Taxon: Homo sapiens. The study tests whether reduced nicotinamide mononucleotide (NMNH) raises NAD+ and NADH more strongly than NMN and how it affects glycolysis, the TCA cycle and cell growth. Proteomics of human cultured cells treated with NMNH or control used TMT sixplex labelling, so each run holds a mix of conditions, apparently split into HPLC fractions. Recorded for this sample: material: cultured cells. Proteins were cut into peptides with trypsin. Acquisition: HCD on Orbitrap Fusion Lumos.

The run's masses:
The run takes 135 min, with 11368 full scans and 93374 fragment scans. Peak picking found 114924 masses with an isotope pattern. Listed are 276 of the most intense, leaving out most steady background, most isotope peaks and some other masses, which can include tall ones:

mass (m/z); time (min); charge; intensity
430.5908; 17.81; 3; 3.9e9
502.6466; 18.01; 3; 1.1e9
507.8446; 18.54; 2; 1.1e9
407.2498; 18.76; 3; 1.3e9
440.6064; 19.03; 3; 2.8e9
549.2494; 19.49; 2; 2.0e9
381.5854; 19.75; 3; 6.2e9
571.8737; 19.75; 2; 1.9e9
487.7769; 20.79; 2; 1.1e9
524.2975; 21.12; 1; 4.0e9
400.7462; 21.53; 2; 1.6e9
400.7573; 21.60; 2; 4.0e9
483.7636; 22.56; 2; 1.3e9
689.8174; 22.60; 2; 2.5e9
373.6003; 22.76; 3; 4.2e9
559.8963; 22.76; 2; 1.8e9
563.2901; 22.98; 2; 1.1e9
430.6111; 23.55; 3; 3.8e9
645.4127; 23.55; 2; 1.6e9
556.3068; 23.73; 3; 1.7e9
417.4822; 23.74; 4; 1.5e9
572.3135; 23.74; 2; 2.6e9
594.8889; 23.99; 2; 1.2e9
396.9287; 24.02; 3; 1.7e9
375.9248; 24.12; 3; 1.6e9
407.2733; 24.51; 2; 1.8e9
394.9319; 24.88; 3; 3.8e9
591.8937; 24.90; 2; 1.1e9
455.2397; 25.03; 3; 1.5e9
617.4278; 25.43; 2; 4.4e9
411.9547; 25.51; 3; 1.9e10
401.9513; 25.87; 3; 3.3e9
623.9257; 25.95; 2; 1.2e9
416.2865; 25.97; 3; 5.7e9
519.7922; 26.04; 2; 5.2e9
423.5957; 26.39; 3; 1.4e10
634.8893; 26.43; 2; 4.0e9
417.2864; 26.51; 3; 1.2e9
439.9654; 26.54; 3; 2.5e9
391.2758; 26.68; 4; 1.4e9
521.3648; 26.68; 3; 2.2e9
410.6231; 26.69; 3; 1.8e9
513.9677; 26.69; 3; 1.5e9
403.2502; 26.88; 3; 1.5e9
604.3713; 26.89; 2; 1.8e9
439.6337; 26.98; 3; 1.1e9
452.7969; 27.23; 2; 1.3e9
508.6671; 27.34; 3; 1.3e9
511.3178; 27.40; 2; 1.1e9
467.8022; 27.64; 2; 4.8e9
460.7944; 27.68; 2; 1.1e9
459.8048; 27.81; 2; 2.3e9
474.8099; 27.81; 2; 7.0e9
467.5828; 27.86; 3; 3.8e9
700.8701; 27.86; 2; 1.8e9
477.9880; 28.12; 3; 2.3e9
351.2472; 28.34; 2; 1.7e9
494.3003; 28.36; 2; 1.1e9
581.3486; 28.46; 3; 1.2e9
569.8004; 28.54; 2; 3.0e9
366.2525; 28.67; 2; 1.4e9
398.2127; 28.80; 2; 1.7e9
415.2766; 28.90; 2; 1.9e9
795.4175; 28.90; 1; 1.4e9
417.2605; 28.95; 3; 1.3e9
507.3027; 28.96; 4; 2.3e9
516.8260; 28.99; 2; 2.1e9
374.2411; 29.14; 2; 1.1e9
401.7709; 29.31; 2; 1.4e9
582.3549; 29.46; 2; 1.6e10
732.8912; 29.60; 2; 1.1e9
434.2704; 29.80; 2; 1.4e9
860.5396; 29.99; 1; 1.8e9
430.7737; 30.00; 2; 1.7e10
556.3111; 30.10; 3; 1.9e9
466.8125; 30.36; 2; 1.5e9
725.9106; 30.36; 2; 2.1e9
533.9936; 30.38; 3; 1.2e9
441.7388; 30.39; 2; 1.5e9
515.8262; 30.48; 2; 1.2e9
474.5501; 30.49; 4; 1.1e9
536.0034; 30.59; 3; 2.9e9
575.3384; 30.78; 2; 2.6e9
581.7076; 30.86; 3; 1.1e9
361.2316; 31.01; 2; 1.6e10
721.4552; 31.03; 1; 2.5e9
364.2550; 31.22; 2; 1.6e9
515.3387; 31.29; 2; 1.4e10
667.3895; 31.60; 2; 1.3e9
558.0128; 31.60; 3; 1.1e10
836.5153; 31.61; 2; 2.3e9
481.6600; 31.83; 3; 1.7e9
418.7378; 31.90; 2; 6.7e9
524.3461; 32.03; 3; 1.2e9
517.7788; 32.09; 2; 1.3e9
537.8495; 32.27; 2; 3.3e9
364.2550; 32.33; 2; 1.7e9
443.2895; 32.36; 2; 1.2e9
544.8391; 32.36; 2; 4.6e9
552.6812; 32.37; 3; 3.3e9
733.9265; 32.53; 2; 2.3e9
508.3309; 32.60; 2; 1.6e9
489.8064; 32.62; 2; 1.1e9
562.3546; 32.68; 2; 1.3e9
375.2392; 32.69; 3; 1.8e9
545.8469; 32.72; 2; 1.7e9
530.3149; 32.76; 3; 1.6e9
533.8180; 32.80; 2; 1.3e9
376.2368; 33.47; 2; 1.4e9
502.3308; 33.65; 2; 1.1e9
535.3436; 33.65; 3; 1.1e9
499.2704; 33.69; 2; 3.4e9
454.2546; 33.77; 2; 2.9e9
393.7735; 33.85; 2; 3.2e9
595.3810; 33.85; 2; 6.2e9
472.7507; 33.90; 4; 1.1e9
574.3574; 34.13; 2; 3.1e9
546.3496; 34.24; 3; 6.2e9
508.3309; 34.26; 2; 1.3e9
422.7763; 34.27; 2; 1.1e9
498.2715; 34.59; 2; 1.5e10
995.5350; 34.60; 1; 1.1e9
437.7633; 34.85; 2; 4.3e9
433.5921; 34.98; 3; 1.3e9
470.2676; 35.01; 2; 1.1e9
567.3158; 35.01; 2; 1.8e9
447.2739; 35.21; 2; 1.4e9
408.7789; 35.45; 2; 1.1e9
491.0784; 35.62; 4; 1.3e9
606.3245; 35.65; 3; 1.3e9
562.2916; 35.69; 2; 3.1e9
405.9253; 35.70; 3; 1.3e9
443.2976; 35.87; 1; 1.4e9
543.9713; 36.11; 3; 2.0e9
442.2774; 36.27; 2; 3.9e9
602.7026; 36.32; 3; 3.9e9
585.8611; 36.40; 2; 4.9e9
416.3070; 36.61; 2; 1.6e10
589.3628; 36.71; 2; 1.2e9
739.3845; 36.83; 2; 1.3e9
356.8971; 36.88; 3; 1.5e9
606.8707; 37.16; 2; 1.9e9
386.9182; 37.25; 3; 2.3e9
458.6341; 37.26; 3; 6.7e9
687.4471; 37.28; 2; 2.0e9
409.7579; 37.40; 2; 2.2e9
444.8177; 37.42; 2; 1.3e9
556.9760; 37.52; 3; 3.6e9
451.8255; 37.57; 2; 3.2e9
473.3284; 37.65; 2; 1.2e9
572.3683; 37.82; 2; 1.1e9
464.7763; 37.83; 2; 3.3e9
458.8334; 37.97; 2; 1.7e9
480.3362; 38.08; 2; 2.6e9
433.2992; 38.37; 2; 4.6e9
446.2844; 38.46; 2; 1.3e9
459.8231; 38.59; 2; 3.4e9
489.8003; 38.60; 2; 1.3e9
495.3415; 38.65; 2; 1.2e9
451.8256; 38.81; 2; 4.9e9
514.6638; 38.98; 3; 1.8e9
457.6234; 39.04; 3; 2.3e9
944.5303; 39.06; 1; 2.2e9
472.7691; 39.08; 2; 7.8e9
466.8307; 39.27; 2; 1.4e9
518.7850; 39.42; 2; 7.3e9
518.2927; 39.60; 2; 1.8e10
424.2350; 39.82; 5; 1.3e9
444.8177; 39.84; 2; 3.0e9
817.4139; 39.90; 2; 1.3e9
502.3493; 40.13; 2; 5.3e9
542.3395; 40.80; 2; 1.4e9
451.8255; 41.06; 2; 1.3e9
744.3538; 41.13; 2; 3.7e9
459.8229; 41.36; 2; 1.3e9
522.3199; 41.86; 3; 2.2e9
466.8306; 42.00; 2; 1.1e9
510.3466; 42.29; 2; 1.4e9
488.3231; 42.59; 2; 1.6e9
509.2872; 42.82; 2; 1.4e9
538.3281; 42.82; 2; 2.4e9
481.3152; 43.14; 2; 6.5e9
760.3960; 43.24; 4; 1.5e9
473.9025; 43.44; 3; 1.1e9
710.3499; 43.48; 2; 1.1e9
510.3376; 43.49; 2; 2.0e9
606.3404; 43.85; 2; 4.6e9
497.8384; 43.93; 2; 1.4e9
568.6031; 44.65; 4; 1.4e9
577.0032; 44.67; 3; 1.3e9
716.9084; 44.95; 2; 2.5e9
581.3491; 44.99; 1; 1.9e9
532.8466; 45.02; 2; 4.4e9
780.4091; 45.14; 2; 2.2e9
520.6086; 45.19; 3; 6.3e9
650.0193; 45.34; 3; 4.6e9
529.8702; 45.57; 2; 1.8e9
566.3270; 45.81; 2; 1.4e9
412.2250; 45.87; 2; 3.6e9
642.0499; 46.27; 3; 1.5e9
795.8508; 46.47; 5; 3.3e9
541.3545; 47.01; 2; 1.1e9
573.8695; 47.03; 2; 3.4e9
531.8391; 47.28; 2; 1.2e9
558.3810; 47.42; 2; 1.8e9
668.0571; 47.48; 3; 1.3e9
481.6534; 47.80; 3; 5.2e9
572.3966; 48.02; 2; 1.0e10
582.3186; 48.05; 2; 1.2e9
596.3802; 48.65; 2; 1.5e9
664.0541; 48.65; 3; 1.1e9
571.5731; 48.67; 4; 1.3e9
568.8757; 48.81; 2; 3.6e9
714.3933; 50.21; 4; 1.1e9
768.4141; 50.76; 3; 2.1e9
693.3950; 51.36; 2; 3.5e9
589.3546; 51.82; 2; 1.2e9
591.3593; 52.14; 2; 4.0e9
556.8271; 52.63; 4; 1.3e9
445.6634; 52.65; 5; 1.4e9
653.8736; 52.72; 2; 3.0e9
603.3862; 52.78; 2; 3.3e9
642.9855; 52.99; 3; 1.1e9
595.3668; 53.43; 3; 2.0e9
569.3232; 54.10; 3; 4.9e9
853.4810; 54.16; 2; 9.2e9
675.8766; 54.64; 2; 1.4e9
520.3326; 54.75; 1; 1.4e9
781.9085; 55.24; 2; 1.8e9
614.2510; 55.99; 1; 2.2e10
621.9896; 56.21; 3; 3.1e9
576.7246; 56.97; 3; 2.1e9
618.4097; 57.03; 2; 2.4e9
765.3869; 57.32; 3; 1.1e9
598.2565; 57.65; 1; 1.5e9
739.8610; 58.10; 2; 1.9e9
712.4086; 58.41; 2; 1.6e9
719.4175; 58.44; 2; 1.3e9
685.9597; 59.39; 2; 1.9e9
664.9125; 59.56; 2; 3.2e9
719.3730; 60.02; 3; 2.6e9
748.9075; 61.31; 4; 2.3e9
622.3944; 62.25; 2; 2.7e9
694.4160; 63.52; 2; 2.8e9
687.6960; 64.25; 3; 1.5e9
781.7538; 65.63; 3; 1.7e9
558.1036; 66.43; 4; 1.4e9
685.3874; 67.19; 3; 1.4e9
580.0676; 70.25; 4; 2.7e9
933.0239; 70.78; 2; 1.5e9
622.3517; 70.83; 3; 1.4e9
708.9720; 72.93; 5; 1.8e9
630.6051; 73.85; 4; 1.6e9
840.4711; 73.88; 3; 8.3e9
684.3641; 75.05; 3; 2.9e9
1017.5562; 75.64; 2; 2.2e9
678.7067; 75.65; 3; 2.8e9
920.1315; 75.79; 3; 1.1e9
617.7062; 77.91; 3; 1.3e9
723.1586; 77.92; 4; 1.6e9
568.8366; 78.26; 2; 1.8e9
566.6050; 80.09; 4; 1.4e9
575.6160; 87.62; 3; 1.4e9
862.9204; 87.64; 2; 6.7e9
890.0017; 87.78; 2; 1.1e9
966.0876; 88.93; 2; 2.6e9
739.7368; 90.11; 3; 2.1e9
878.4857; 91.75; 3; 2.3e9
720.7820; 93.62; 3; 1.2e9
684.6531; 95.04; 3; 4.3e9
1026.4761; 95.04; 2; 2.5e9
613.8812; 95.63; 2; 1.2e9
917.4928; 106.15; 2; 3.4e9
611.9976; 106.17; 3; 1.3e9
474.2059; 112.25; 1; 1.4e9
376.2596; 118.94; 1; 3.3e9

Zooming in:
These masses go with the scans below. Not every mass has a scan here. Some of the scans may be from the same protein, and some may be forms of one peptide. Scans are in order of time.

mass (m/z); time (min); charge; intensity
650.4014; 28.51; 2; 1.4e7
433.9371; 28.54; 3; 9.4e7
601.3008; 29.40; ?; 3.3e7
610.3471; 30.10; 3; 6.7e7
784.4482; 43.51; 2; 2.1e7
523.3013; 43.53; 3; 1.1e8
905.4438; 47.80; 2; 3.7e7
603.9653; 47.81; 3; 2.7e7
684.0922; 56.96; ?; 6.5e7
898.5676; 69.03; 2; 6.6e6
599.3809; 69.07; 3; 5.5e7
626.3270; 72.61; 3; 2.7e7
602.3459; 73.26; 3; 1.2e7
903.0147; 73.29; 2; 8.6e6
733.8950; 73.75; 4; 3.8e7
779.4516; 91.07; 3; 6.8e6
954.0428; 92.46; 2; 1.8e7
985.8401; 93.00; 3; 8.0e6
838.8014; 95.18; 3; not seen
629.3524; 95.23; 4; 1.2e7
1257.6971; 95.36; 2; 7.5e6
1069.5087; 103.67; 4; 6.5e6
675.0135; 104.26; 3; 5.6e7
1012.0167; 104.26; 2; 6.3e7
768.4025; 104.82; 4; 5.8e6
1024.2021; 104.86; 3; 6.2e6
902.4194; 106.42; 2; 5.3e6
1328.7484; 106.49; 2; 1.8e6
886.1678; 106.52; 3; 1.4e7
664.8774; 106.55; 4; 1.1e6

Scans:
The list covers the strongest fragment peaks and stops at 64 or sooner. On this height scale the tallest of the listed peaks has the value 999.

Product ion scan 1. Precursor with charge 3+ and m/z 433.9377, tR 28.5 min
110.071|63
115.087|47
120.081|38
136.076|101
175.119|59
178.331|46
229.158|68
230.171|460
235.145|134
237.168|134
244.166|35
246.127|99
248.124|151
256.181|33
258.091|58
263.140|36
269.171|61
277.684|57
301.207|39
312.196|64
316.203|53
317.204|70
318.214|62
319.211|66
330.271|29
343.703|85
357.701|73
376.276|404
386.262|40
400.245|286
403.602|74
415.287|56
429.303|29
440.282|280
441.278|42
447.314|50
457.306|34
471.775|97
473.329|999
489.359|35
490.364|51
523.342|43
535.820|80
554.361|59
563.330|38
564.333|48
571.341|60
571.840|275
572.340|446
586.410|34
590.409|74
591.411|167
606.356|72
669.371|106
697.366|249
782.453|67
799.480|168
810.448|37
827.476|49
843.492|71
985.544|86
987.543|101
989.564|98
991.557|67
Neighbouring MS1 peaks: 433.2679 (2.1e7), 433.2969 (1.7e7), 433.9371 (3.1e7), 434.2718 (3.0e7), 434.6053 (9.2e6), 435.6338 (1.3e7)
Match: (tmt)-ARPC(cam)IPK(tmt)
Match confidence: very strong
Marked peaks:
b2++: 229.158
whole tag: 230.171
y2++: 237.168
b3-NH3++: 269.171
b3++: 277.684
b1: 301.207
b4++: 357.701
y1: 376.276
b2-NH3: 440.282
b2: 457.306
y2: 473.329
b3: 554.361
y3: 586.410
b4-NH3: 697.366
a5: 799.480
b5-NH3: 810.448
b5: 827.476
y5: 843.492

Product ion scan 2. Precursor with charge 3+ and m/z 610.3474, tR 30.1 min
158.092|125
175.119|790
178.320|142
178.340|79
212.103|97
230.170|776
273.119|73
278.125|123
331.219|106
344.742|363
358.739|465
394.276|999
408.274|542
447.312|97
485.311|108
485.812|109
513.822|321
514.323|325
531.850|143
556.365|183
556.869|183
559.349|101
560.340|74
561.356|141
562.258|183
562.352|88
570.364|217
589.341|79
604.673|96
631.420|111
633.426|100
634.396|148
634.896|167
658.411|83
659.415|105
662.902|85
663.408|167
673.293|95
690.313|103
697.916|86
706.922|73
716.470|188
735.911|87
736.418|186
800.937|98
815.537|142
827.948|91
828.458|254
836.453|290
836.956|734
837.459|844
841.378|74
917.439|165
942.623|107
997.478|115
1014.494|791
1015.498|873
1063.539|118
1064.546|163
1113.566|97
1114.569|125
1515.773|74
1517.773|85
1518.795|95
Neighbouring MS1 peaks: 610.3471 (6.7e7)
Match: (tmt)-EK(tmt)VPGGLQGSQDR
Match confidence: very strong
Marked peaks:
y1-NH3: 158.092
y1: 175.119
int(PGG): 212.103
whole tag: 230.170
y2-NH3: 273.119
a1: 331.219
b2++: 358.739
b3++: 408.274
b5++: 485.311
b5++ M+1: 485.812
b6++: 513.822
b6++ M+1: 514.323
b7-H2O++: 561.356
y5: 562.258
b7++: 570.364
precursor-NH3+++: 604.673
b8++: 634.396
b8++ M+1: 634.896
b9++: 662.902
y6-NH3: 673.293
y6: 690.313
b2: 716.470
y12++: 735.911
b3: 815.537
y9: 917.439
y10-NH3: 997.478
y10: 1014.494
y10 M+1: 1015.498
y11: 1113.566
y11 M+1: 1114.569

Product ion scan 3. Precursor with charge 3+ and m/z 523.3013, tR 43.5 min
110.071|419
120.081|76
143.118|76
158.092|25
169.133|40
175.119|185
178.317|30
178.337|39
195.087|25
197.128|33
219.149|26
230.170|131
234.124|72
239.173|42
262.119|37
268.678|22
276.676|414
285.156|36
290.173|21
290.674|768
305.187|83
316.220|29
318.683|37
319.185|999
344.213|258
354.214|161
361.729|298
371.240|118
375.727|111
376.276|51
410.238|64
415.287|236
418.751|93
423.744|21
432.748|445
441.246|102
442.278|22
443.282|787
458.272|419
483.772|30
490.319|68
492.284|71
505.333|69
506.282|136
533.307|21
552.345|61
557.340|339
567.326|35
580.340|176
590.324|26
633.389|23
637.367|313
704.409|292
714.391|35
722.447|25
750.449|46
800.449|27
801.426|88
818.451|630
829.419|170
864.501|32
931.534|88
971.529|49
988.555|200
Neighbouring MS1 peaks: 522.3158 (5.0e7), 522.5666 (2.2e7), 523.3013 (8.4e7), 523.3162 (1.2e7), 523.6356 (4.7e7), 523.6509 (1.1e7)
Match: (tmt)-NVHGINFVSPVR
Match confidence: very strong
Marked peaks:
Imm-H: 110.071
Imm-F: 120.081
y1-NH3: 158.092
int(PV-CO): 169.133
y1: 175.119
int(HG): 195.087
int(PV): 197.128
whole tag: 230.170
int(NF-CO): 234.124
int(NF): 262.119
int(GIN): 285.156
b3++: 290.674
a1: 316.220
b4++: 319.185
b1: 344.213
y3-NH3: 354.214
y3: 371.240
b5++: 375.727
a2: 415.287
b6-H2O++: 423.744
b6++: 432.748
y4-NH3: 441.246
b2: 443.282
y4: 458.272
b7++: 506.282
a3: 552.345
y5: 557.340
b3: 580.340
b9-H2O++: 590.324
b4: 637.367
y6: 704.409
a5: 722.447
b5: 750.449
y7-H2O: 800.449
y7-NH3: 801.426
y7: 818.451
y8: 931.534
y9-NH3: 971.529
y9: 988.555

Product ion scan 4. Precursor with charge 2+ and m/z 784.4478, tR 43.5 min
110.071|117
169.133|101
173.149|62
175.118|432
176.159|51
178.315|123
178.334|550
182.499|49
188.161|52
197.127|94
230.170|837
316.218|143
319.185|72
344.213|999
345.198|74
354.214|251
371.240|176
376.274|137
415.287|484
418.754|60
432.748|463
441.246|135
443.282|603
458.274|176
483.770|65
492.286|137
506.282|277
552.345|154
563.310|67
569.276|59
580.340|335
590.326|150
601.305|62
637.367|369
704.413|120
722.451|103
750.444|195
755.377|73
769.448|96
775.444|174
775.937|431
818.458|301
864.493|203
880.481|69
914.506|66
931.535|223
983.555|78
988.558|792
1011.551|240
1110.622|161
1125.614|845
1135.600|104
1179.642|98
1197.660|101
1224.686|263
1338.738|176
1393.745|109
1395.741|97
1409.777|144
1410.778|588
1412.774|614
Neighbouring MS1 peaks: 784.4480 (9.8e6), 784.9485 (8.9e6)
Same neutral mass as scan 3, in a different charge state and at about the same time. Shared peaks include scan 3's b7++, y1, y3, y4, y6, y7, y8 and y9.
Match: (tmt)-NVHGINFVSPVR
Match confidence: very strong
Marked peaks:
Imm-H: 110.071
int(PV-CO): 169.133
y1: 175.118
int(PV): 197.127
whole tag: 230.170
a1: 316.218
b1: 344.213
y3-NH3: 354.214
y3: 371.240
a2: 415.287
b6++: 432.748
y4-NH3: 441.246
b2: 443.282
y4: 458.274
b7++: 506.282
a3: 552.345
y10++: 563.310
b3: 580.340
b9-H2O++: 590.326
b4: 637.367
y6: 704.413
a5: 722.451
b5: 750.444
precursor-H2O++: 775.444
precursor-NH3++: 775.937
y7: 818.458
b6: 864.493
y8-NH3: 914.506
y8: 931.535
y9: 988.558
b7: 1011.551
b8: 1110.622
y10: 1125.614
b9-H2O: 1179.642
b9: 1197.660
y11: 1224.686

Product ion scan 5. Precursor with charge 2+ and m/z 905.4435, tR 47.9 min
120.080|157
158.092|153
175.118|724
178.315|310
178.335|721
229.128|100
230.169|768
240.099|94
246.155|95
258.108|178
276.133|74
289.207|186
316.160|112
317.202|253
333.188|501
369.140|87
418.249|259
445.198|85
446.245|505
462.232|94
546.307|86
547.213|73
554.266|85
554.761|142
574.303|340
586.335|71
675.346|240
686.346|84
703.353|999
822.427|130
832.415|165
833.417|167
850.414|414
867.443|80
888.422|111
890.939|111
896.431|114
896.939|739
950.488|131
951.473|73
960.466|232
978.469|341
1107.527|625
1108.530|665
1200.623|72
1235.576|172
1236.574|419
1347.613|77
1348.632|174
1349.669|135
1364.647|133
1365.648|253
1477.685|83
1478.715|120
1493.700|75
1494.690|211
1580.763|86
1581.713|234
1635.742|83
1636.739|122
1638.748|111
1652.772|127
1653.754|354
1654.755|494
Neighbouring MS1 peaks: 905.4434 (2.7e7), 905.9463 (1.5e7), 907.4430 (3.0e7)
Match: (tmt)-SEQEFQEQLESAR
Match confidence: very strong
Marked peaks:
Imm-F: 120.080
y1-NH3: 158.092
y1: 175.118
y2-NH3: 229.128
whole tag: 230.169
int(EQ-H2O): 240.099
y2: 246.155
int(EQ): 258.108
int(FQ): 276.133
a1: 289.207
y3-NH3: 316.160
b1: 317.202
y3: 333.188
a2: 418.249
y4-NH3: 445.198
b2: 446.245
y4: 462.232
a3: 546.307
y9++: 554.266
b3: 574.303
a4: 675.346
y6-NH3: 686.346
b4: 703.353
y7: 832.415
y7 M+1: 833.417
b5: 850.414
precursor-H2O++: 896.431
precursor-NH3++: 896.939
y8: 960.466
b6: 978.469
b7: 1107.527
b7 M+1: 1108.530
b8: 1235.576
y10: 1236.574
y11-NH3: 1347.613
b9: 1348.632
y11: 1364.647
b10: 1477.685
y12: 1493.700
b12: 1635.742
b12 M+1: 1636.739

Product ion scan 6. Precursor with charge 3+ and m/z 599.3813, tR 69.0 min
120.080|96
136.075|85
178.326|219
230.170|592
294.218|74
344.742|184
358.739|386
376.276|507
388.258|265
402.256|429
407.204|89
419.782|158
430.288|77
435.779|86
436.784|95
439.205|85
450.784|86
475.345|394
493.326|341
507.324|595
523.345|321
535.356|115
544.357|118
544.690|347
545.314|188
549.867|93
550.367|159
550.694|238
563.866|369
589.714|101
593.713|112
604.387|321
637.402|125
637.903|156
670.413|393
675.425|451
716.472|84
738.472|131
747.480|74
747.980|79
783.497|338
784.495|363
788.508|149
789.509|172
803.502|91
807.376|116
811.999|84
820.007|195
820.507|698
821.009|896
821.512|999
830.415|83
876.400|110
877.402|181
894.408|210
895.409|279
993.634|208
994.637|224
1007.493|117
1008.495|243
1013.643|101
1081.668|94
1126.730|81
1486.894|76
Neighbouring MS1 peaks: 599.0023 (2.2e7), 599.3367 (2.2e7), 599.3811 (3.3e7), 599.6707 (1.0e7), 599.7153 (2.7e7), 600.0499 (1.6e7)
Match: (tmt)-K(tmt)ILPESFFK(tmt)
Match confidence: strong
Marked peaks:
Imm-F: 120.080
whole tag: 230.170
b1++: 294.218
y1: 376.276
y2: 523.345
b6++: 563.866
b7++: 637.402
b7++ M+1: 637.903
y3: 670.413
b6: 1126.730
Likely interfering peptide: (tmt)-SLDM(ox)DSIIAEVK(tmt), 3+, precursor 599.00. Ions: b2 430.288, y2 475.345, b3 545.314, y3 604.387, y4 675.425, y5 788.508, b5 807.376, b6 894.408, b7 1007.493

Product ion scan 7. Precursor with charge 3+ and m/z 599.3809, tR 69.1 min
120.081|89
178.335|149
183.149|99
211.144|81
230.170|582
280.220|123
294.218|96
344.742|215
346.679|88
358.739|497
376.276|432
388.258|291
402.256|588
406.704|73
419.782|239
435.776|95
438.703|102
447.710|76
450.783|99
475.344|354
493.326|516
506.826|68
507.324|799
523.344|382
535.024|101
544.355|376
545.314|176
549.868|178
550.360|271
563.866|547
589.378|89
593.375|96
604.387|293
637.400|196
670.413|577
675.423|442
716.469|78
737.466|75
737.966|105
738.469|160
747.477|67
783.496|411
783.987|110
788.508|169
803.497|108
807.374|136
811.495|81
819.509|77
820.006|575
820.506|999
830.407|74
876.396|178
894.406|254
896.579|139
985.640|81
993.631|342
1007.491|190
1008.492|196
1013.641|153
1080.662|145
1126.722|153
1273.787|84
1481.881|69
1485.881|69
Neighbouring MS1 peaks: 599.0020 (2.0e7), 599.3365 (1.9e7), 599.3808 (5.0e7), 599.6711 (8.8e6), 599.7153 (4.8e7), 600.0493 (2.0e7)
Same precursor as scan 6 and at about the same time. Recurring here: scan 6's b1++, b6, b6++, b7++, y1, y2 and y3.
Match: (tmt)-K(tmt)ILPESFFK(tmt)
Match confidence: strong
Marked peaks:
Imm-F: 120.081
whole tag: 230.170
b1++: 294.218
y1: 376.276
y2: 523.344
b6++: 563.866
precursor-H2O+++: 593.375
b7++: 637.400
y3: 670.413
b6: 1126.722
b7: 1273.787
Likely interfering peptide: (tmt)-SLDM(ox)DSIIAEVK(tmt), 3+, precursor 599.00. Ions: y2 475.344, b3 545.314, y3 604.387, y4 675.423, y5 788.508, b5 807.374, b6 894.406, b7 1007.491

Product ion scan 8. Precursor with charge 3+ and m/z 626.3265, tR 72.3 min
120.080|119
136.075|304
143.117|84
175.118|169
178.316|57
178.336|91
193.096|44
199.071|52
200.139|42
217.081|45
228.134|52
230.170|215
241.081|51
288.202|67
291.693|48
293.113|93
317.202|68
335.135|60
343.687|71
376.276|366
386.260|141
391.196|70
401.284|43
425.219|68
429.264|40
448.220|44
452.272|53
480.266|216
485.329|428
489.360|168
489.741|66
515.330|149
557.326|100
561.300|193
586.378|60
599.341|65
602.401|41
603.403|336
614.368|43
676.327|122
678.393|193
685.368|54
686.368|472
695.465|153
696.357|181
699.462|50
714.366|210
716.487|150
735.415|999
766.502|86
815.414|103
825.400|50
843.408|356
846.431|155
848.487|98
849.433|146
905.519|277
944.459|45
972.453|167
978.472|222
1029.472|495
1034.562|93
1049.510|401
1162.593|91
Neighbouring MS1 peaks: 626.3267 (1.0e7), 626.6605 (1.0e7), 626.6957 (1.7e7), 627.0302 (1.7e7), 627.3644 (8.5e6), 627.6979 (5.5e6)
Match: (tmt)-SYFSEEGIGYNIIR
Match confidence: very strong
Marked peaks:
Imm-F: 120.080
Imm-Y: 136.075
y1: 175.118
int(SE-H2O): 199.071
int(NI-CO): 200.139
int(SE): 217.081
int(NI): 228.134
whole tag: 230.170
y2: 288.202
b1: 317.202
int(GYN): 335.135
int(YNI): 391.196
y3: 401.284
int(IGYN): 448.220
a2: 452.272
b2: 480.266
y4: 515.330
a3: 599.341
y5: 678.393
b4-H2O: 696.357
b4: 714.366
y6: 735.415
a5: 815.414
b5-H2O: 825.400
b5: 843.408
y8: 905.519
a6: 944.459
b6: 972.453
b7: 1029.472
y9: 1034.562
Likely interfering peptide: (tmt)-QAQEYEALLNIK(tmt), 3+, precursor 626.70. Ions: y1 376.276, b2 429.264, y2 489.360, b3 557.326, y3 603.403, b4 686.368, y4 716.487, b5 849.433, b6 978.472, b7 1049.510, b8 1162.593

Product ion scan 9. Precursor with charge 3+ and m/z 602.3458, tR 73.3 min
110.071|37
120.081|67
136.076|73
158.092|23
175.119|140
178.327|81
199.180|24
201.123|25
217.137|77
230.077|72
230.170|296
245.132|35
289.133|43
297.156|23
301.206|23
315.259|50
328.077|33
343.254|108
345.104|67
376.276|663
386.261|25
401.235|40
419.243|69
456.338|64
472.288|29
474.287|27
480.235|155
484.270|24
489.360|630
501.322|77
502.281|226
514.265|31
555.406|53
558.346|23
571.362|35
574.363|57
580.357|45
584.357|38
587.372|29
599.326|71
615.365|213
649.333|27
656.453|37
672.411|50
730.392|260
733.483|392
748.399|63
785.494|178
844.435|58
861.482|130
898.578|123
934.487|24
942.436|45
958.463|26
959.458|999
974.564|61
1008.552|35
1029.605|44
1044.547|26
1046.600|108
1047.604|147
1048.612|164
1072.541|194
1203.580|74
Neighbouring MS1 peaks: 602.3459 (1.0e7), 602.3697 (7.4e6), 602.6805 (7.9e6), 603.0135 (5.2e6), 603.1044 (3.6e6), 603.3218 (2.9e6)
Match: (tmt)-GNTLDNDIMLIK(tmt)
Match confidence: very strong
Marked peaks:
int(IM-CO): 217.137
int(DN): 230.077
whole tag: 230.170
int(IM): 245.132
int(DND): 345.104
y1: 376.276
b2: 401.235
a3: 474.287
b3-H2O: 484.270
y2: 489.360
b3: 502.281
a4: 587.372
b4: 615.365
b5: 730.392
y4: 733.483
b6: 844.435
b7-NH3: 942.436
b7: 959.458
a8: 1044.547
b8: 1072.541
b9: 1203.580

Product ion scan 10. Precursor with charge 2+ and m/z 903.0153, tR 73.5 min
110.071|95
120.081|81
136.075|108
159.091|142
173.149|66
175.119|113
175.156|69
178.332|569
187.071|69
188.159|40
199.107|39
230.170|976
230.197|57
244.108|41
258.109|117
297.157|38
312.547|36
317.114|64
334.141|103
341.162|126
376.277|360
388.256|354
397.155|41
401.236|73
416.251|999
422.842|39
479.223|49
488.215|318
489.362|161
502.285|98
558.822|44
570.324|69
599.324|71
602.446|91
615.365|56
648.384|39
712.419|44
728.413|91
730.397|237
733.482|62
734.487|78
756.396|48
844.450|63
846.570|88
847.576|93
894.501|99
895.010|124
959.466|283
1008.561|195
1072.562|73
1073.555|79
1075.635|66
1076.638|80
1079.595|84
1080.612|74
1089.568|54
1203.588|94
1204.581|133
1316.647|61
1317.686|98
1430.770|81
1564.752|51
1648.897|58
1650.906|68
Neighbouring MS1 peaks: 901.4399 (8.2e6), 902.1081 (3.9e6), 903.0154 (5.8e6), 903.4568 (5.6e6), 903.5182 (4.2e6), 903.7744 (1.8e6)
Same neutral mass as scan 9, at another charge and at about the same time. Recurring here: scan 9's b4, b5, b7, b8, b9, y1, y2 and y4.
Match: (tmt)-GNTLDNDIMLIK(tmt)
Match confidence: very strong
Marked peaks:
whole tag: 230.170
y1: 376.277
b2: 401.236
y2: 489.362
b3: 502.285
y3: 602.446
b4: 615.365
b5: 730.397
y4: 733.482
y5: 846.570
y5 M+1: 847.576
precursor-NH3++: 894.501
precursor-NH3++ M+1: 895.010
b7: 959.466
b8: 1072.562
y7: 1075.635
y7 M+1: 1076.638
b9: 1203.588
b9 M+1: 1204.581

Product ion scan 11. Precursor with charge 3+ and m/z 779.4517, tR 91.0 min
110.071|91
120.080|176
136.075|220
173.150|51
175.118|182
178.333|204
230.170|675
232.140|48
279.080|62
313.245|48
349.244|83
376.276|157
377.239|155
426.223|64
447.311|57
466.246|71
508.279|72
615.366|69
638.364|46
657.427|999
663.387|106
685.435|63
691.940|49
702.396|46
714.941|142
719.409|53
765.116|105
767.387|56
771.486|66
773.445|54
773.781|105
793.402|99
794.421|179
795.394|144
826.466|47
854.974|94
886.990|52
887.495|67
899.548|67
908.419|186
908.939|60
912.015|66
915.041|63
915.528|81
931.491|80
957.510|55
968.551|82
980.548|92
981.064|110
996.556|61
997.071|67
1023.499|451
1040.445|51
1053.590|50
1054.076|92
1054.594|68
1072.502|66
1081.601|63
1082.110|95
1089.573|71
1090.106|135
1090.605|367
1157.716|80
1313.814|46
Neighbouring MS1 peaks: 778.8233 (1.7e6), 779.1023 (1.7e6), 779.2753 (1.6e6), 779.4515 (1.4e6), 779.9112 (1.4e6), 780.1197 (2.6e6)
Match: (tmt)-FMGTELN(deam)GK(tmt)TLGILGLGR
Match confidence: very strong
Marked peaks:
Imm-F: 120.080
y1: 175.118
whole tag: 230.170
y2: 232.140
a1: 349.244
b1: 377.239
b2: 508.279
y11++: 657.427
y7: 685.435
y12++: 714.941
y13++: 771.486
precursor-H2O+++: 773.445
precursor-NH3+++: 773.781
b5: 795.394
b11++: 826.466
b12++: 854.974
y16++: 915.041
y17++: 980.548
b15++: 996.556
b7: 1023.499
b17++: 1081.601
b17++ M+1: 1082.110

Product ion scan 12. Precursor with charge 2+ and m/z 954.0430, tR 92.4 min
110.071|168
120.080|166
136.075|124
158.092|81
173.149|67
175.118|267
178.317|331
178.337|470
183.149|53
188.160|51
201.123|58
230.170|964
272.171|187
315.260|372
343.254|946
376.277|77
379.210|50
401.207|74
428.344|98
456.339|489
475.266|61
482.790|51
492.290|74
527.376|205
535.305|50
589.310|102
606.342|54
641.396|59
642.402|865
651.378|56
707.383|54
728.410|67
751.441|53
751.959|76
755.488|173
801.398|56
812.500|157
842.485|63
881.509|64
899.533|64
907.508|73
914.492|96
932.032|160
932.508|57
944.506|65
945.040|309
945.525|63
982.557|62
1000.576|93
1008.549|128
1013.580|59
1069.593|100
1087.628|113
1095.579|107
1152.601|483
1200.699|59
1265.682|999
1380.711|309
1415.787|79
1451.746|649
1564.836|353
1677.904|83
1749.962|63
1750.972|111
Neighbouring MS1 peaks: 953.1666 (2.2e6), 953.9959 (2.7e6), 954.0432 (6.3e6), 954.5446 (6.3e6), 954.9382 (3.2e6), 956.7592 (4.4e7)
Match: (tmt)-LIADLGSTSITNLGFR
Match confidence: very strong
Marked peaks:
Imm-F: 120.080
y1-NH3: 158.092
y1: 175.118
int(SI): 201.123
whole tag: 230.170
a1: 315.260
b1: 343.254
y3: 379.210
a2: 428.344
b2: 456.339
y4-NH3: 475.266
y4: 492.290
b3: 527.376
y5-NH3: 589.310
y5: 606.342
b4: 642.402
y6: 707.383
b5: 755.488
b6: 812.500
b7: 899.533
y8: 907.508
precursor-H2O++: 945.040
precursor-NH3++: 945.525
b8: 1000.576
y9: 1008.549
b9-H2O: 1069.593
b9: 1087.628
y10: 1095.579
y11: 1152.601
b10: 1200.699
y12: 1265.682
y13: 1380.711
b12: 1415.787
y14: 1451.746
y15: 1564.836

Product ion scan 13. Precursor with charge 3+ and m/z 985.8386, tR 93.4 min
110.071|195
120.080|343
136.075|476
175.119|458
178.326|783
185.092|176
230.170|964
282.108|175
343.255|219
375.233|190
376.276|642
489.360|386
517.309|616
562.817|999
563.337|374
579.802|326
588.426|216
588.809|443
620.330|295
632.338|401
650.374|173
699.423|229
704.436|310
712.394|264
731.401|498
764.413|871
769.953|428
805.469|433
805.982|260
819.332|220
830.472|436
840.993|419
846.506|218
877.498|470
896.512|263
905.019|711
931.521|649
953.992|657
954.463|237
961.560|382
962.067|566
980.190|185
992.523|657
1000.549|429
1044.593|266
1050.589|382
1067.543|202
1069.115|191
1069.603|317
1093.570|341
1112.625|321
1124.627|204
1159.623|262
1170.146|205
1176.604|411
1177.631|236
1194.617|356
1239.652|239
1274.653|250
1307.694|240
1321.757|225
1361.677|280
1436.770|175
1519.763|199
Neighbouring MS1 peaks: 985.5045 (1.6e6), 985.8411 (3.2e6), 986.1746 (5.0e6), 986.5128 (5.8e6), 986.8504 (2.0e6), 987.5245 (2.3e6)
Match: (tmt)-YGISNIDTTIEGTSDDLTVVDAASLR
Match confidence: very strong
Marked peaks:
Imm-Y: 136.075
y1: 175.119
whole tag: 230.170
y3: 375.233
y5: 517.309
b3: 563.337
y6: 632.338
b4: 650.374
y7: 731.401
b5: 764.413
y8: 830.472
b6: 877.498
y9: 931.521
b7: 992.523
y10: 1044.593
b8: 1093.570
y11: 1159.623
b9-H2O: 1176.604
b9: 1194.617
y12: 1274.653
b10: 1307.694
y13: 1361.677
y15: 1519.763

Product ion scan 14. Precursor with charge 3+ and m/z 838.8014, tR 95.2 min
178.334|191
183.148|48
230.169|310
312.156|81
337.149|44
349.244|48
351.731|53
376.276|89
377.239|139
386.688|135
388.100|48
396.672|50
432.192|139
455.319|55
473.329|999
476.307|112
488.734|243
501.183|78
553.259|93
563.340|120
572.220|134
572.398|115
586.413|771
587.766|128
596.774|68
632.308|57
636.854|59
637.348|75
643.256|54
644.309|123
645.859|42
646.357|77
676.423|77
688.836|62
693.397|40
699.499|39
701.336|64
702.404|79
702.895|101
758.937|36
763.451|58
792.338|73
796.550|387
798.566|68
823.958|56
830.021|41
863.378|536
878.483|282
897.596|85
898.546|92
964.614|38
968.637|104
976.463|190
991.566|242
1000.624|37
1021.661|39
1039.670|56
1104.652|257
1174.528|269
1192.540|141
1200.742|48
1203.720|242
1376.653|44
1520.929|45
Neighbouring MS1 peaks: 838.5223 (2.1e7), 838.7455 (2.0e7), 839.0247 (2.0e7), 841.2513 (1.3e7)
Match: (tmt)-GTDEC(cam)AIESIAVAATPIPK(tmt)L
Match confidence: very strong
Marked peaks:
whole tag: 230.169
y7-NH3++: 476.307
y3: 586.413
b4: 632.308
y4: 699.499
b5: 792.338
y5: 796.550
b6: 863.378
y6: 897.596
y7: 968.637
b7: 976.463
y8-H2O: 1021.661
y8: 1039.670
b9-H2O: 1174.528
b9: 1192.540
b11: 1376.653
y13-H2O: 1520.929

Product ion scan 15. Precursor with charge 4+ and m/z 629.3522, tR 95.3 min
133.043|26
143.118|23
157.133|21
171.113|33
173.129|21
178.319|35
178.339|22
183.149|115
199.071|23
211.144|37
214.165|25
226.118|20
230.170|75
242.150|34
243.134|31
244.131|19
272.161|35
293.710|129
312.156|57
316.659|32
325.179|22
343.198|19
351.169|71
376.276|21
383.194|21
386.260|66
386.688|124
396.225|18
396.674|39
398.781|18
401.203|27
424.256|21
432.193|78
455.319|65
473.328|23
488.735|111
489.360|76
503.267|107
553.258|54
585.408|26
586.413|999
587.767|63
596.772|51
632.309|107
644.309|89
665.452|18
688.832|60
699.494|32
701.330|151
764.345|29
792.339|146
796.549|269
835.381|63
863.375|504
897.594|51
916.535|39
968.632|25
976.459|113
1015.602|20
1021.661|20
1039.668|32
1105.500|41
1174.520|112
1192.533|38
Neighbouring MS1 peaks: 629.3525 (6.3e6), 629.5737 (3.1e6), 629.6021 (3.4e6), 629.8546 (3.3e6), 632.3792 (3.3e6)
The same neutral mass as scan 14, in a different charge state and at about the same time. Recurring here: that scan's b7, b9, y3, y4, y5, y6, y7 and y8.
Match: (tmt)-GTDEC(cam)AIESIAVAATPIPK(tmt)L
Match confidence: very strong
Marked peaks:
Imm-C(cam): 133.043
int(AV-CO): 143.118
int(AV): 171.113
int(PI-CO): 183.149
int(PI): 211.144
int(AAT-H2O): 226.118
whole tag: 230.170
int(AVA): 242.150
int(IE): 243.134
int(AAT): 244.131
int(SIA): 272.161
y3++: 293.710
int(VAAT): 343.198
y5++: 398.781
int(AIES): 401.203
int(PK(tmt)): 455.319
y2: 489.360
b3: 503.267
y3: 586.413
b4: 632.309
int(PIPK(tmt)): 665.452
y4: 699.494
a5: 764.345
b5: 792.339
y5: 796.549
a6: 835.381
b6: 863.375
y6: 897.594
y7: 968.632
b7: 976.459
y8-H2O: 1021.661
y8: 1039.668
b8: 1105.500
b9-H2O: 1174.520
b9: 1192.533

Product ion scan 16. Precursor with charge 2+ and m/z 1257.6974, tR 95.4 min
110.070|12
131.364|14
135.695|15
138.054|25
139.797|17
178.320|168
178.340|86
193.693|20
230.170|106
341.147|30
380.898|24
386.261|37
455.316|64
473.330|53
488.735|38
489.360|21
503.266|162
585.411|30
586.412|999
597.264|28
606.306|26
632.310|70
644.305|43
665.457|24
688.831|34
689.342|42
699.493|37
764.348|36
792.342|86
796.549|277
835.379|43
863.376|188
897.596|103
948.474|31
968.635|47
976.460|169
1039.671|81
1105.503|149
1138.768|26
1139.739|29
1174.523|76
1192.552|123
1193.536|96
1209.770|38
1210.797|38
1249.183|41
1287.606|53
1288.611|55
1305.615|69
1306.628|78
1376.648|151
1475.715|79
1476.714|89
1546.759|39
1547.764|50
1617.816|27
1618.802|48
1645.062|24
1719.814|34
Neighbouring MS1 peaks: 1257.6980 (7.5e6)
The same neutral mass as scan 15, at another charge and at about the same time. Recurring here: that scan's b8, y2, y3, y4, y5, y6, y7 and y8.
Match: (tmt)-GTDEC(cam)AIESIAVAATPIPK(tmt)L
Match confidence: very strong
Marked peaks:
whole tag: 230.170
int(PK(tmt)): 455.316
y2: 489.360
b3: 503.266
y3: 586.412
b4: 632.310
int(PIPK(tmt)): 665.457
y4: 699.493
a5: 764.348
b5: 792.342
y5: 796.549
a6: 835.379
b6: 863.376
y6: 897.596
y7: 968.635
b7: 976.460
y8: 1039.671
b8: 1105.503
b9-H2O: 1174.523
y10: 1209.770
precursor-NH3++: 1249.183
b10-H2O: 1287.606
b10-H2O M+1: 1288.611
b10: 1305.615
b10 M+1: 1306.628
b11: 1376.648
b12: 1475.715
b12 M+1: 1476.714
b13: 1546.759
b13 M+1: 1547.764
b14: 1617.816

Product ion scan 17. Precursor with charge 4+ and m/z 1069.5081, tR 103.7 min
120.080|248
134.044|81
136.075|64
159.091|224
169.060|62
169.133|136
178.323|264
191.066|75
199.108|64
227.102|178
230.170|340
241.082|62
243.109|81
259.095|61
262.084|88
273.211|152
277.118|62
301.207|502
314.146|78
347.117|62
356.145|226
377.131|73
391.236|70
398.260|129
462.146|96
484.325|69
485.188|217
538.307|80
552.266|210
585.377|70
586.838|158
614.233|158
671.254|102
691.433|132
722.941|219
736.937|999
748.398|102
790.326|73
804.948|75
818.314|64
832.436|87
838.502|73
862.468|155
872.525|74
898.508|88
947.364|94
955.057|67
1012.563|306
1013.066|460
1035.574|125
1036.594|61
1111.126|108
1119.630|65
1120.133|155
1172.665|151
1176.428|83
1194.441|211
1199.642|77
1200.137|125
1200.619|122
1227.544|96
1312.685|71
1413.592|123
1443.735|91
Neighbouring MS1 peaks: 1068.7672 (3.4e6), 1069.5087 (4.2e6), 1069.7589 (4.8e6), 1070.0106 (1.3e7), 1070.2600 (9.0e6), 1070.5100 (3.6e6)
Match: (tmt)-APPPVFYNK(tmt)PPEIDITC(cam)WDADPVPEEEEGFEGGD
Match confidence: strong
Marked peaks:
Imm-F: 120.080
y1: 134.044
Imm-Y: 136.075
Imm-W: 159.091
y2: 191.066
int(PE-CO): 199.108
int(PE): 227.102
whole tag: 230.170
int(TC(cam)): 262.084
a1: 273.211
int(FE): 277.118
b1: 301.207
int(C(cam)W): 347.117
int(PEE): 356.145
y4: 377.131
int(PPPV): 391.236
b2: 398.260
int(C(cam)WD): 462.146
int(PEEE): 485.188
int(PPEID): 552.266
int(PEEEE): 614.233
int(PEEEEG): 671.254
b5: 691.433
b9++: 736.937
b6: 838.502
b12++: 898.508
b13++: 955.057
b14++: 1012.563
b14++ M+1: 1013.066
b16-NH3++: 1111.126
b16++: 1119.630
b16++ M+1: 1120.133
y11-H2O: 1176.428
y11: 1194.441
b17++: 1199.642
b17++ M+1: 1200.137

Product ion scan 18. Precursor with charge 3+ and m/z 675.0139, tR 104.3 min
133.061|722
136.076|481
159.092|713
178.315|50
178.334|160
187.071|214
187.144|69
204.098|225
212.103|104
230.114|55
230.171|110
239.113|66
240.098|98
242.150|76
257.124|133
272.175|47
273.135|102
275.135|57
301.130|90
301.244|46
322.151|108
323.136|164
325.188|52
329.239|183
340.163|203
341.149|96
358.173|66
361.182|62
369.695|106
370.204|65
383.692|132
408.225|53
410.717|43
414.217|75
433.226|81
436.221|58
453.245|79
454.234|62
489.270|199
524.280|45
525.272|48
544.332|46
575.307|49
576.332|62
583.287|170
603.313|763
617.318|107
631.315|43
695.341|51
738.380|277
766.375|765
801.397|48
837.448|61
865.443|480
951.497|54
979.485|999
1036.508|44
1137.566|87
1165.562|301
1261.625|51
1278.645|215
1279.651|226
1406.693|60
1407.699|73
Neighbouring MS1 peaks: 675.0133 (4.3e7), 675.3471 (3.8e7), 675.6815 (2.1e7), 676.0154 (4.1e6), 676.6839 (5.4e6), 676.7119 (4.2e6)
Match: (tmt)-VC(cam)NYVNWIQQTIAAN
Match confidence: very strong
Marked peaks:
y1: 133.061
Imm-Y: 136.076
Imm-W: 159.092
y2-NH3: 187.071
y2: 204.098
int(QT-H2O): 212.103
int(QT): 230.114
whole tag: 230.171
int(IQ): 242.150
y3-H2O: 257.124
int(NW-CO): 273.135
y3: 275.135
int(NW): 301.130
a1: 301.244
b1: 329.239
int(QQT-H2O): 340.163
int(QQT): 358.173
b2: 489.270
b3: 603.313
y6: 617.318
a4: 738.380
b4: 766.375
a5: 837.448
b5: 865.443
a6: 951.497
b6: 979.485
a7: 1137.566
b7: 1165.562
b8-NH3: 1261.625
b8: 1278.645
b8 M+1: 1279.651
b9: 1406.693
b9 M+1: 1407.699

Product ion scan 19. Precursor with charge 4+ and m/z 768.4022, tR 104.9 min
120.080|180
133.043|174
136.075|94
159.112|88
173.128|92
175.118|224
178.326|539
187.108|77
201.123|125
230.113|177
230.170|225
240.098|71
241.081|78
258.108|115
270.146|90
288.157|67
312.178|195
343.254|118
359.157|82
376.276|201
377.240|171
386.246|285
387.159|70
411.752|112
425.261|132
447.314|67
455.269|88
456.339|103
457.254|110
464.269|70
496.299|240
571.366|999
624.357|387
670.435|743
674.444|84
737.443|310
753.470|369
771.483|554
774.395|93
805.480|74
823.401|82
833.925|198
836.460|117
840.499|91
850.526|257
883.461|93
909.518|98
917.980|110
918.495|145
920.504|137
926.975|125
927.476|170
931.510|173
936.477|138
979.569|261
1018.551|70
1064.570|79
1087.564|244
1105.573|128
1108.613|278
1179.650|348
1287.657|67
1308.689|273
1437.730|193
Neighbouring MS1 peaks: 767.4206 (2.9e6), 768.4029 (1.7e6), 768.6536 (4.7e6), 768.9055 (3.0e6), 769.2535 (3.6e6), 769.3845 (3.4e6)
Match: (tmt)-LLDVTC(cam)SSLSVTQEEAEELLQALHR
Match confidence: very strong
Marked peaks:
Imm-C(cam): 133.043
int(SV-CO): 159.112
int(VT-CO): 173.128
y1: 175.118
int(SV): 187.108
int(VT): 201.123
int(TQ): 230.113
whole tag: 230.170
int(QE-H2O): 240.098
int(QE): 258.108
int(SSL-H2O): 270.146
int(SSL): 288.157
y2: 312.178
b1: 343.254
int(TQE): 359.157
y3: 425.261
b2: 456.339
y4: 496.299
b3: 571.366
y5: 624.357
b4: 670.435
y6: 737.443
b5-H2O: 753.470
b5: 771.483
y13-H2O++: 774.395
y14++: 833.925
y7: 850.526
y15++: 883.461
y16++: 926.975
y16++ M+1: 927.476
b6: 931.510
y8: 979.569
b7: 1018.551
b8-H2O: 1087.564
b8: 1105.573
y9: 1108.613
y10: 1179.650
y11: 1308.689
y12: 1437.730

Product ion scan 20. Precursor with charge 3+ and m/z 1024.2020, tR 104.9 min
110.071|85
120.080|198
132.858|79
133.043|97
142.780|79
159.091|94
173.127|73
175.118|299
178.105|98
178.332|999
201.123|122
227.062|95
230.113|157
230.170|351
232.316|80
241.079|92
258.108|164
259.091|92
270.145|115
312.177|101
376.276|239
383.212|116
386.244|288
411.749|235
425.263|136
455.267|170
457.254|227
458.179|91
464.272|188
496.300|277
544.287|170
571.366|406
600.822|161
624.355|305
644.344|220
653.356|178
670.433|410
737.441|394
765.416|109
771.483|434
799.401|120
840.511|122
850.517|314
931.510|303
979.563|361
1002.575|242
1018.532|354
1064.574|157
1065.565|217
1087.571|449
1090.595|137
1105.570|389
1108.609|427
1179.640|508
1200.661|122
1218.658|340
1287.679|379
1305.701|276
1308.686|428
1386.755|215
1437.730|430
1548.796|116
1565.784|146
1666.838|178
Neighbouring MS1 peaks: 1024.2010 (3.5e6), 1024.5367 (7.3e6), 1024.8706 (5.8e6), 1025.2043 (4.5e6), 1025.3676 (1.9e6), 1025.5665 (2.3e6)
The same neutral mass as scan 19, at another charge and at about the same time. The peaks in common include that scan's y5, y6, y7, y8, y9, y10, y11 and y12.
Match: (tmt)-LLDVTC(cam)SSLSVTQEEAEELLQALHR
Match confidence: very strong
Marked peaks:
Imm-H: 110.071
Imm-C(cam): 133.043
int(VT-CO): 173.127
y1: 175.118
int(VT): 201.123
int(TQ): 230.113
whole tag: 230.170
int(EE-H2O): 241.079
int(QE): 258.108
int(EE): 259.091
y2: 312.177
y3: 425.263
y4: 496.300
b3: 571.366
y5: 624.355
b4: 670.433
y6: 737.441
b5: 771.483
y7: 850.517
b6: 931.510
y8: 979.563
b7: 1018.532
b8-H2O: 1087.571
y9-H2O: 1090.595
b8: 1105.570
y9: 1108.609
y10: 1179.640
b9-H2O: 1200.661
b9: 1218.658
b10-H2O: 1287.679
b10: 1305.701
y11: 1308.686
b11-H2O: 1386.755
y12: 1437.730
y13: 1565.784
y14: 1666.838

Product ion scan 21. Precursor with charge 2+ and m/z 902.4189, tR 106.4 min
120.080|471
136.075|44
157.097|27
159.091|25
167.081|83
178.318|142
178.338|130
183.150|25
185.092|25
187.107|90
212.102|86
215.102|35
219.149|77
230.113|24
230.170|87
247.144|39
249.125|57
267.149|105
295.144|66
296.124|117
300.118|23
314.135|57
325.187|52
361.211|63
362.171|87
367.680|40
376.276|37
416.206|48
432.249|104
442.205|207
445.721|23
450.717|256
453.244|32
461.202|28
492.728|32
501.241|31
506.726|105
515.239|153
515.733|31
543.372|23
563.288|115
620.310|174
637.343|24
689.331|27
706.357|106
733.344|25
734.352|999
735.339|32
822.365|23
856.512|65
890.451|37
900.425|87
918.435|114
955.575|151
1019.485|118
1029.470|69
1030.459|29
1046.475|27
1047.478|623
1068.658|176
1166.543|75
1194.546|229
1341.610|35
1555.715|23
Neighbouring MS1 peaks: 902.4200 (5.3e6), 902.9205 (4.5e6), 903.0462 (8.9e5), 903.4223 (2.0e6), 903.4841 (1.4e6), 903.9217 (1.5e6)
Match: (tmt)-MAMGNPSEFFVDVM
Match confidence: very strong
Marked peaks:
Imm-F: 120.080
int(PS-CO): 157.097
int(PS-H2O): 167.081
int(PS): 185.092
int(VD-CO): 187.107
int(NP): 212.102
int(VD): 215.102
int(FV-CO): 219.149
whole tag: 230.170
int(FV): 247.144
y2: 249.125
int(FF-CO): 267.149
int(FF): 295.144
int(PSE-H2O): 296.124
int(PSE): 314.135
b1: 361.211
int(FVD): 362.171
b2: 432.249
int(PSEF): 461.202
b3: 563.288
b4: 620.310
a5: 706.357
b5: 734.352
b7-H2O: 900.425
b7: 918.435
a8: 1019.485
b8-H2O: 1029.470
b8-NH3: 1030.459
b8: 1047.478
b9: 1194.546
b10: 1341.610
b12: 1555.715

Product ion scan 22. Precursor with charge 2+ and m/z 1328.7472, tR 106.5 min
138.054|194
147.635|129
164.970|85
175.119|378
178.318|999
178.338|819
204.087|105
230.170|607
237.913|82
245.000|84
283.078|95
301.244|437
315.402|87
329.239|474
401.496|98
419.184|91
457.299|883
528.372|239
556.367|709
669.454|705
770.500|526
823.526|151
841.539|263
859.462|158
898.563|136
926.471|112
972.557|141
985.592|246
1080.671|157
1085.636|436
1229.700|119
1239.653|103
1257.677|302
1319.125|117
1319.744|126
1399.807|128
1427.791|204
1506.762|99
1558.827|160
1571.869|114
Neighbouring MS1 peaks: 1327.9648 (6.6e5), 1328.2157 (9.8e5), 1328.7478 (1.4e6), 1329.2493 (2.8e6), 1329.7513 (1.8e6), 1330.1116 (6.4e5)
Match: (tmt)-VQVLTAGSLMGLGDIISQQLVER
Match confidence: very strong
Marked peaks:
y1: 175.119
whole tag: 230.170
a1: 301.244
b1: 329.239
b2: 457.299
a3: 528.372
b3: 556.367
b4: 669.454
b5: 770.500
b6-H2O: 823.526
b6: 841.539
y7: 859.462
b7: 898.563
y8: 972.557
b8: 985.592
b9-H2O: 1080.671
y9: 1085.636
b10: 1229.700
y11-H2O: 1239.653
y11: 1257.677
precursor-H2O++: 1319.744
b12: 1399.807
y13: 1427.791
y14: 1558.827
b14: 1571.869

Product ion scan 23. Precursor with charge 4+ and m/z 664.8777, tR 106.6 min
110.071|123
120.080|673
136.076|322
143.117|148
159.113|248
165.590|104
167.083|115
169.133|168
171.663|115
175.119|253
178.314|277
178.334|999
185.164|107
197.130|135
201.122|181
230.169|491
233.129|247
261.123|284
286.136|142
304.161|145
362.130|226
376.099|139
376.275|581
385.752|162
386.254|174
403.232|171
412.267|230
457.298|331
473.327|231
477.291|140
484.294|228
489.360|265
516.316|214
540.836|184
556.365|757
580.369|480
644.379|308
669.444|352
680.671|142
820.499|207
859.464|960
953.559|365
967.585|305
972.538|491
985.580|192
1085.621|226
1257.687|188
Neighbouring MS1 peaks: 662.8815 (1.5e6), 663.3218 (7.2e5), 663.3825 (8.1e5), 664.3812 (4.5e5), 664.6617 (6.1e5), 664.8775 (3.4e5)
Same neutral mass as scan 22, at another charge and at about the same time. Shared peaks include scan 22's b3, b4, b8, y1, y7, y8, y9 and y11.
Match: (tmt)-VQVLTAGSLMGLGDIISQQLVER
Match confidence: very strong
Marked peaks:
y1: 175.119
whole tag: 230.169
y2: 304.161
y3: 403.232
b2: 457.298
y4: 516.316
b3: 556.365
y5: 644.379
b4: 669.444
y7: 859.464
b8-H2O: 967.585
y8: 972.538
b8: 985.580
y9: 1085.621
y11: 1257.687

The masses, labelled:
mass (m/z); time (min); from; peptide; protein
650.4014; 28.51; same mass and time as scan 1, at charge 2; (tmt)-ARPC(cam)IPK(tmt); GBA1
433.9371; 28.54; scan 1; (tmt)-ARPC(cam)IPK(tmt); GBA1
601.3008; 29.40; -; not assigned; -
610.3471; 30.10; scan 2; (tmt)-EK(tmt)VPGGLQGSQDR; YLPM1
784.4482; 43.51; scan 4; (tmt)-NVHGINFVSPVR; CTSC
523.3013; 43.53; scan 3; (tmt)-NVHGINFVSPVR; CTSC
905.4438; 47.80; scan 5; (tmt)-SEQEFQEQLESAR; MCCC1
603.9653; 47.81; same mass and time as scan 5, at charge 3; (tmt)-SEQEFQEQLESAR; MCCC1
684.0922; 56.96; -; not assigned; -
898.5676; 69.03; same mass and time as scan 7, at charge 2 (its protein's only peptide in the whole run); (tmt)-K(tmt)ILPESFFK(tmt); WWTR1 (rests on one peptide)
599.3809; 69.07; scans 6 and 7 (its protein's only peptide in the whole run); (tmt)-K(tmt)ILPESFFK(tmt); WWTR1 (rests on one peptide)
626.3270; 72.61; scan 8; (tmt)-SYFSEEGIGYNIIR; GBA1
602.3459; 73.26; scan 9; (tmt)-GNTLDNDIMLIK(tmt); Trypsin (P00761) of Sus scrofa, a contaminant
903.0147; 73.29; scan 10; (tmt)-GNTLDNDIMLIK(tmt); Trypsin (P00761) of Sus scrofa, a contaminant
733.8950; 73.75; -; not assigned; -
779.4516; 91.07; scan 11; (tmt)-FMGTELN(deam)GK(tmt)TLGILGLGR; PHGDH
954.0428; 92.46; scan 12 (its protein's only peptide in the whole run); (tmt)-LIADLGSTSITNLGFR; FAM3C (rests on one peptide)
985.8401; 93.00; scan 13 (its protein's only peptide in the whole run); (tmt)-YGISNIDTTIEGTSDDLTVVDAASLR; MFF (rests on one peptide)
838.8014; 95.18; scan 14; (tmt)-GTDEC(cam)AIESIAVAATPIPK(tmt)L; CTSC
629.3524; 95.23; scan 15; (tmt)-GTDEC(cam)AIESIAVAATPIPK(tmt)L; CTSC
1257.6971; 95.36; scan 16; (tmt)-GTDEC(cam)AIESIAVAATPIPK(tmt)L; CTSC
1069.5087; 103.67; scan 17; (tmt)-APPPVFYNK(tmt)PPEIDITC(cam)WDADPVPEEEEGFEGGD; DBN1
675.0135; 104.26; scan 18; (tmt)-VC(cam)NYVNWIQQTIAAN; Trypsin (P00761) of Sus scrofa, a contaminant
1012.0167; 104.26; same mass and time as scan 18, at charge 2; (tmt)-VC(cam)NYVNWIQQTIAAN; Trypsin (P00761) of Sus scrofa, a contaminant
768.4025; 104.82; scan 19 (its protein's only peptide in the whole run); (tmt)-LLDVTC(cam)SSLSVTQEEAEELLQALHR; COMMD9 (rests on one peptide)
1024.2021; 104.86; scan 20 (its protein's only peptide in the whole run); (tmt)-LLDVTC(cam)SSLSVTQEEAEELLQALHR; COMMD9 (rests on one peptide)
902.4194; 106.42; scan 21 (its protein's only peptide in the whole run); (tmt)-MAMGNPSEFFVDVM; DVL2 (or a close relative) (rests on one peptide)
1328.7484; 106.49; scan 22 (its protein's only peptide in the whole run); (tmt)-VQVLTAGSLMGLGDIISQQLVER; MPV17 (rests on one peptide)
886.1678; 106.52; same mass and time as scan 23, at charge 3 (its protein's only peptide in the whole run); (tmt)-VQVLTAGSLMGLGDIISQQLVER; MPV17 (rests on one peptide)
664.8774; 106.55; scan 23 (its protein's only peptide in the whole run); (tmt)-VQVLTAGSLMGLGDIISQQLVER; MPV17 (rests on one peptide)

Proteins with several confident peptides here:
- Scans 1 and 8: 2 peptides of Lysosomal acid glucosylceramidase (GBA1, P04062). These scans cover residues 40-46 and 146-159 of its 536 residues.
- Scans 3, 4, 14, 15 and 16: 2 peptides of Dipeptidyl peptidase 1 (CTSC, P53634). These scans cover residues 239-250 and 444-463 of its 463 residues.
- Scans 9, 10 and 18: 2 peptides of Trypsin (P00761, Sus scrofa), a common contaminant. These scans cover residues 86-97 and 217-231 of its 231 residues.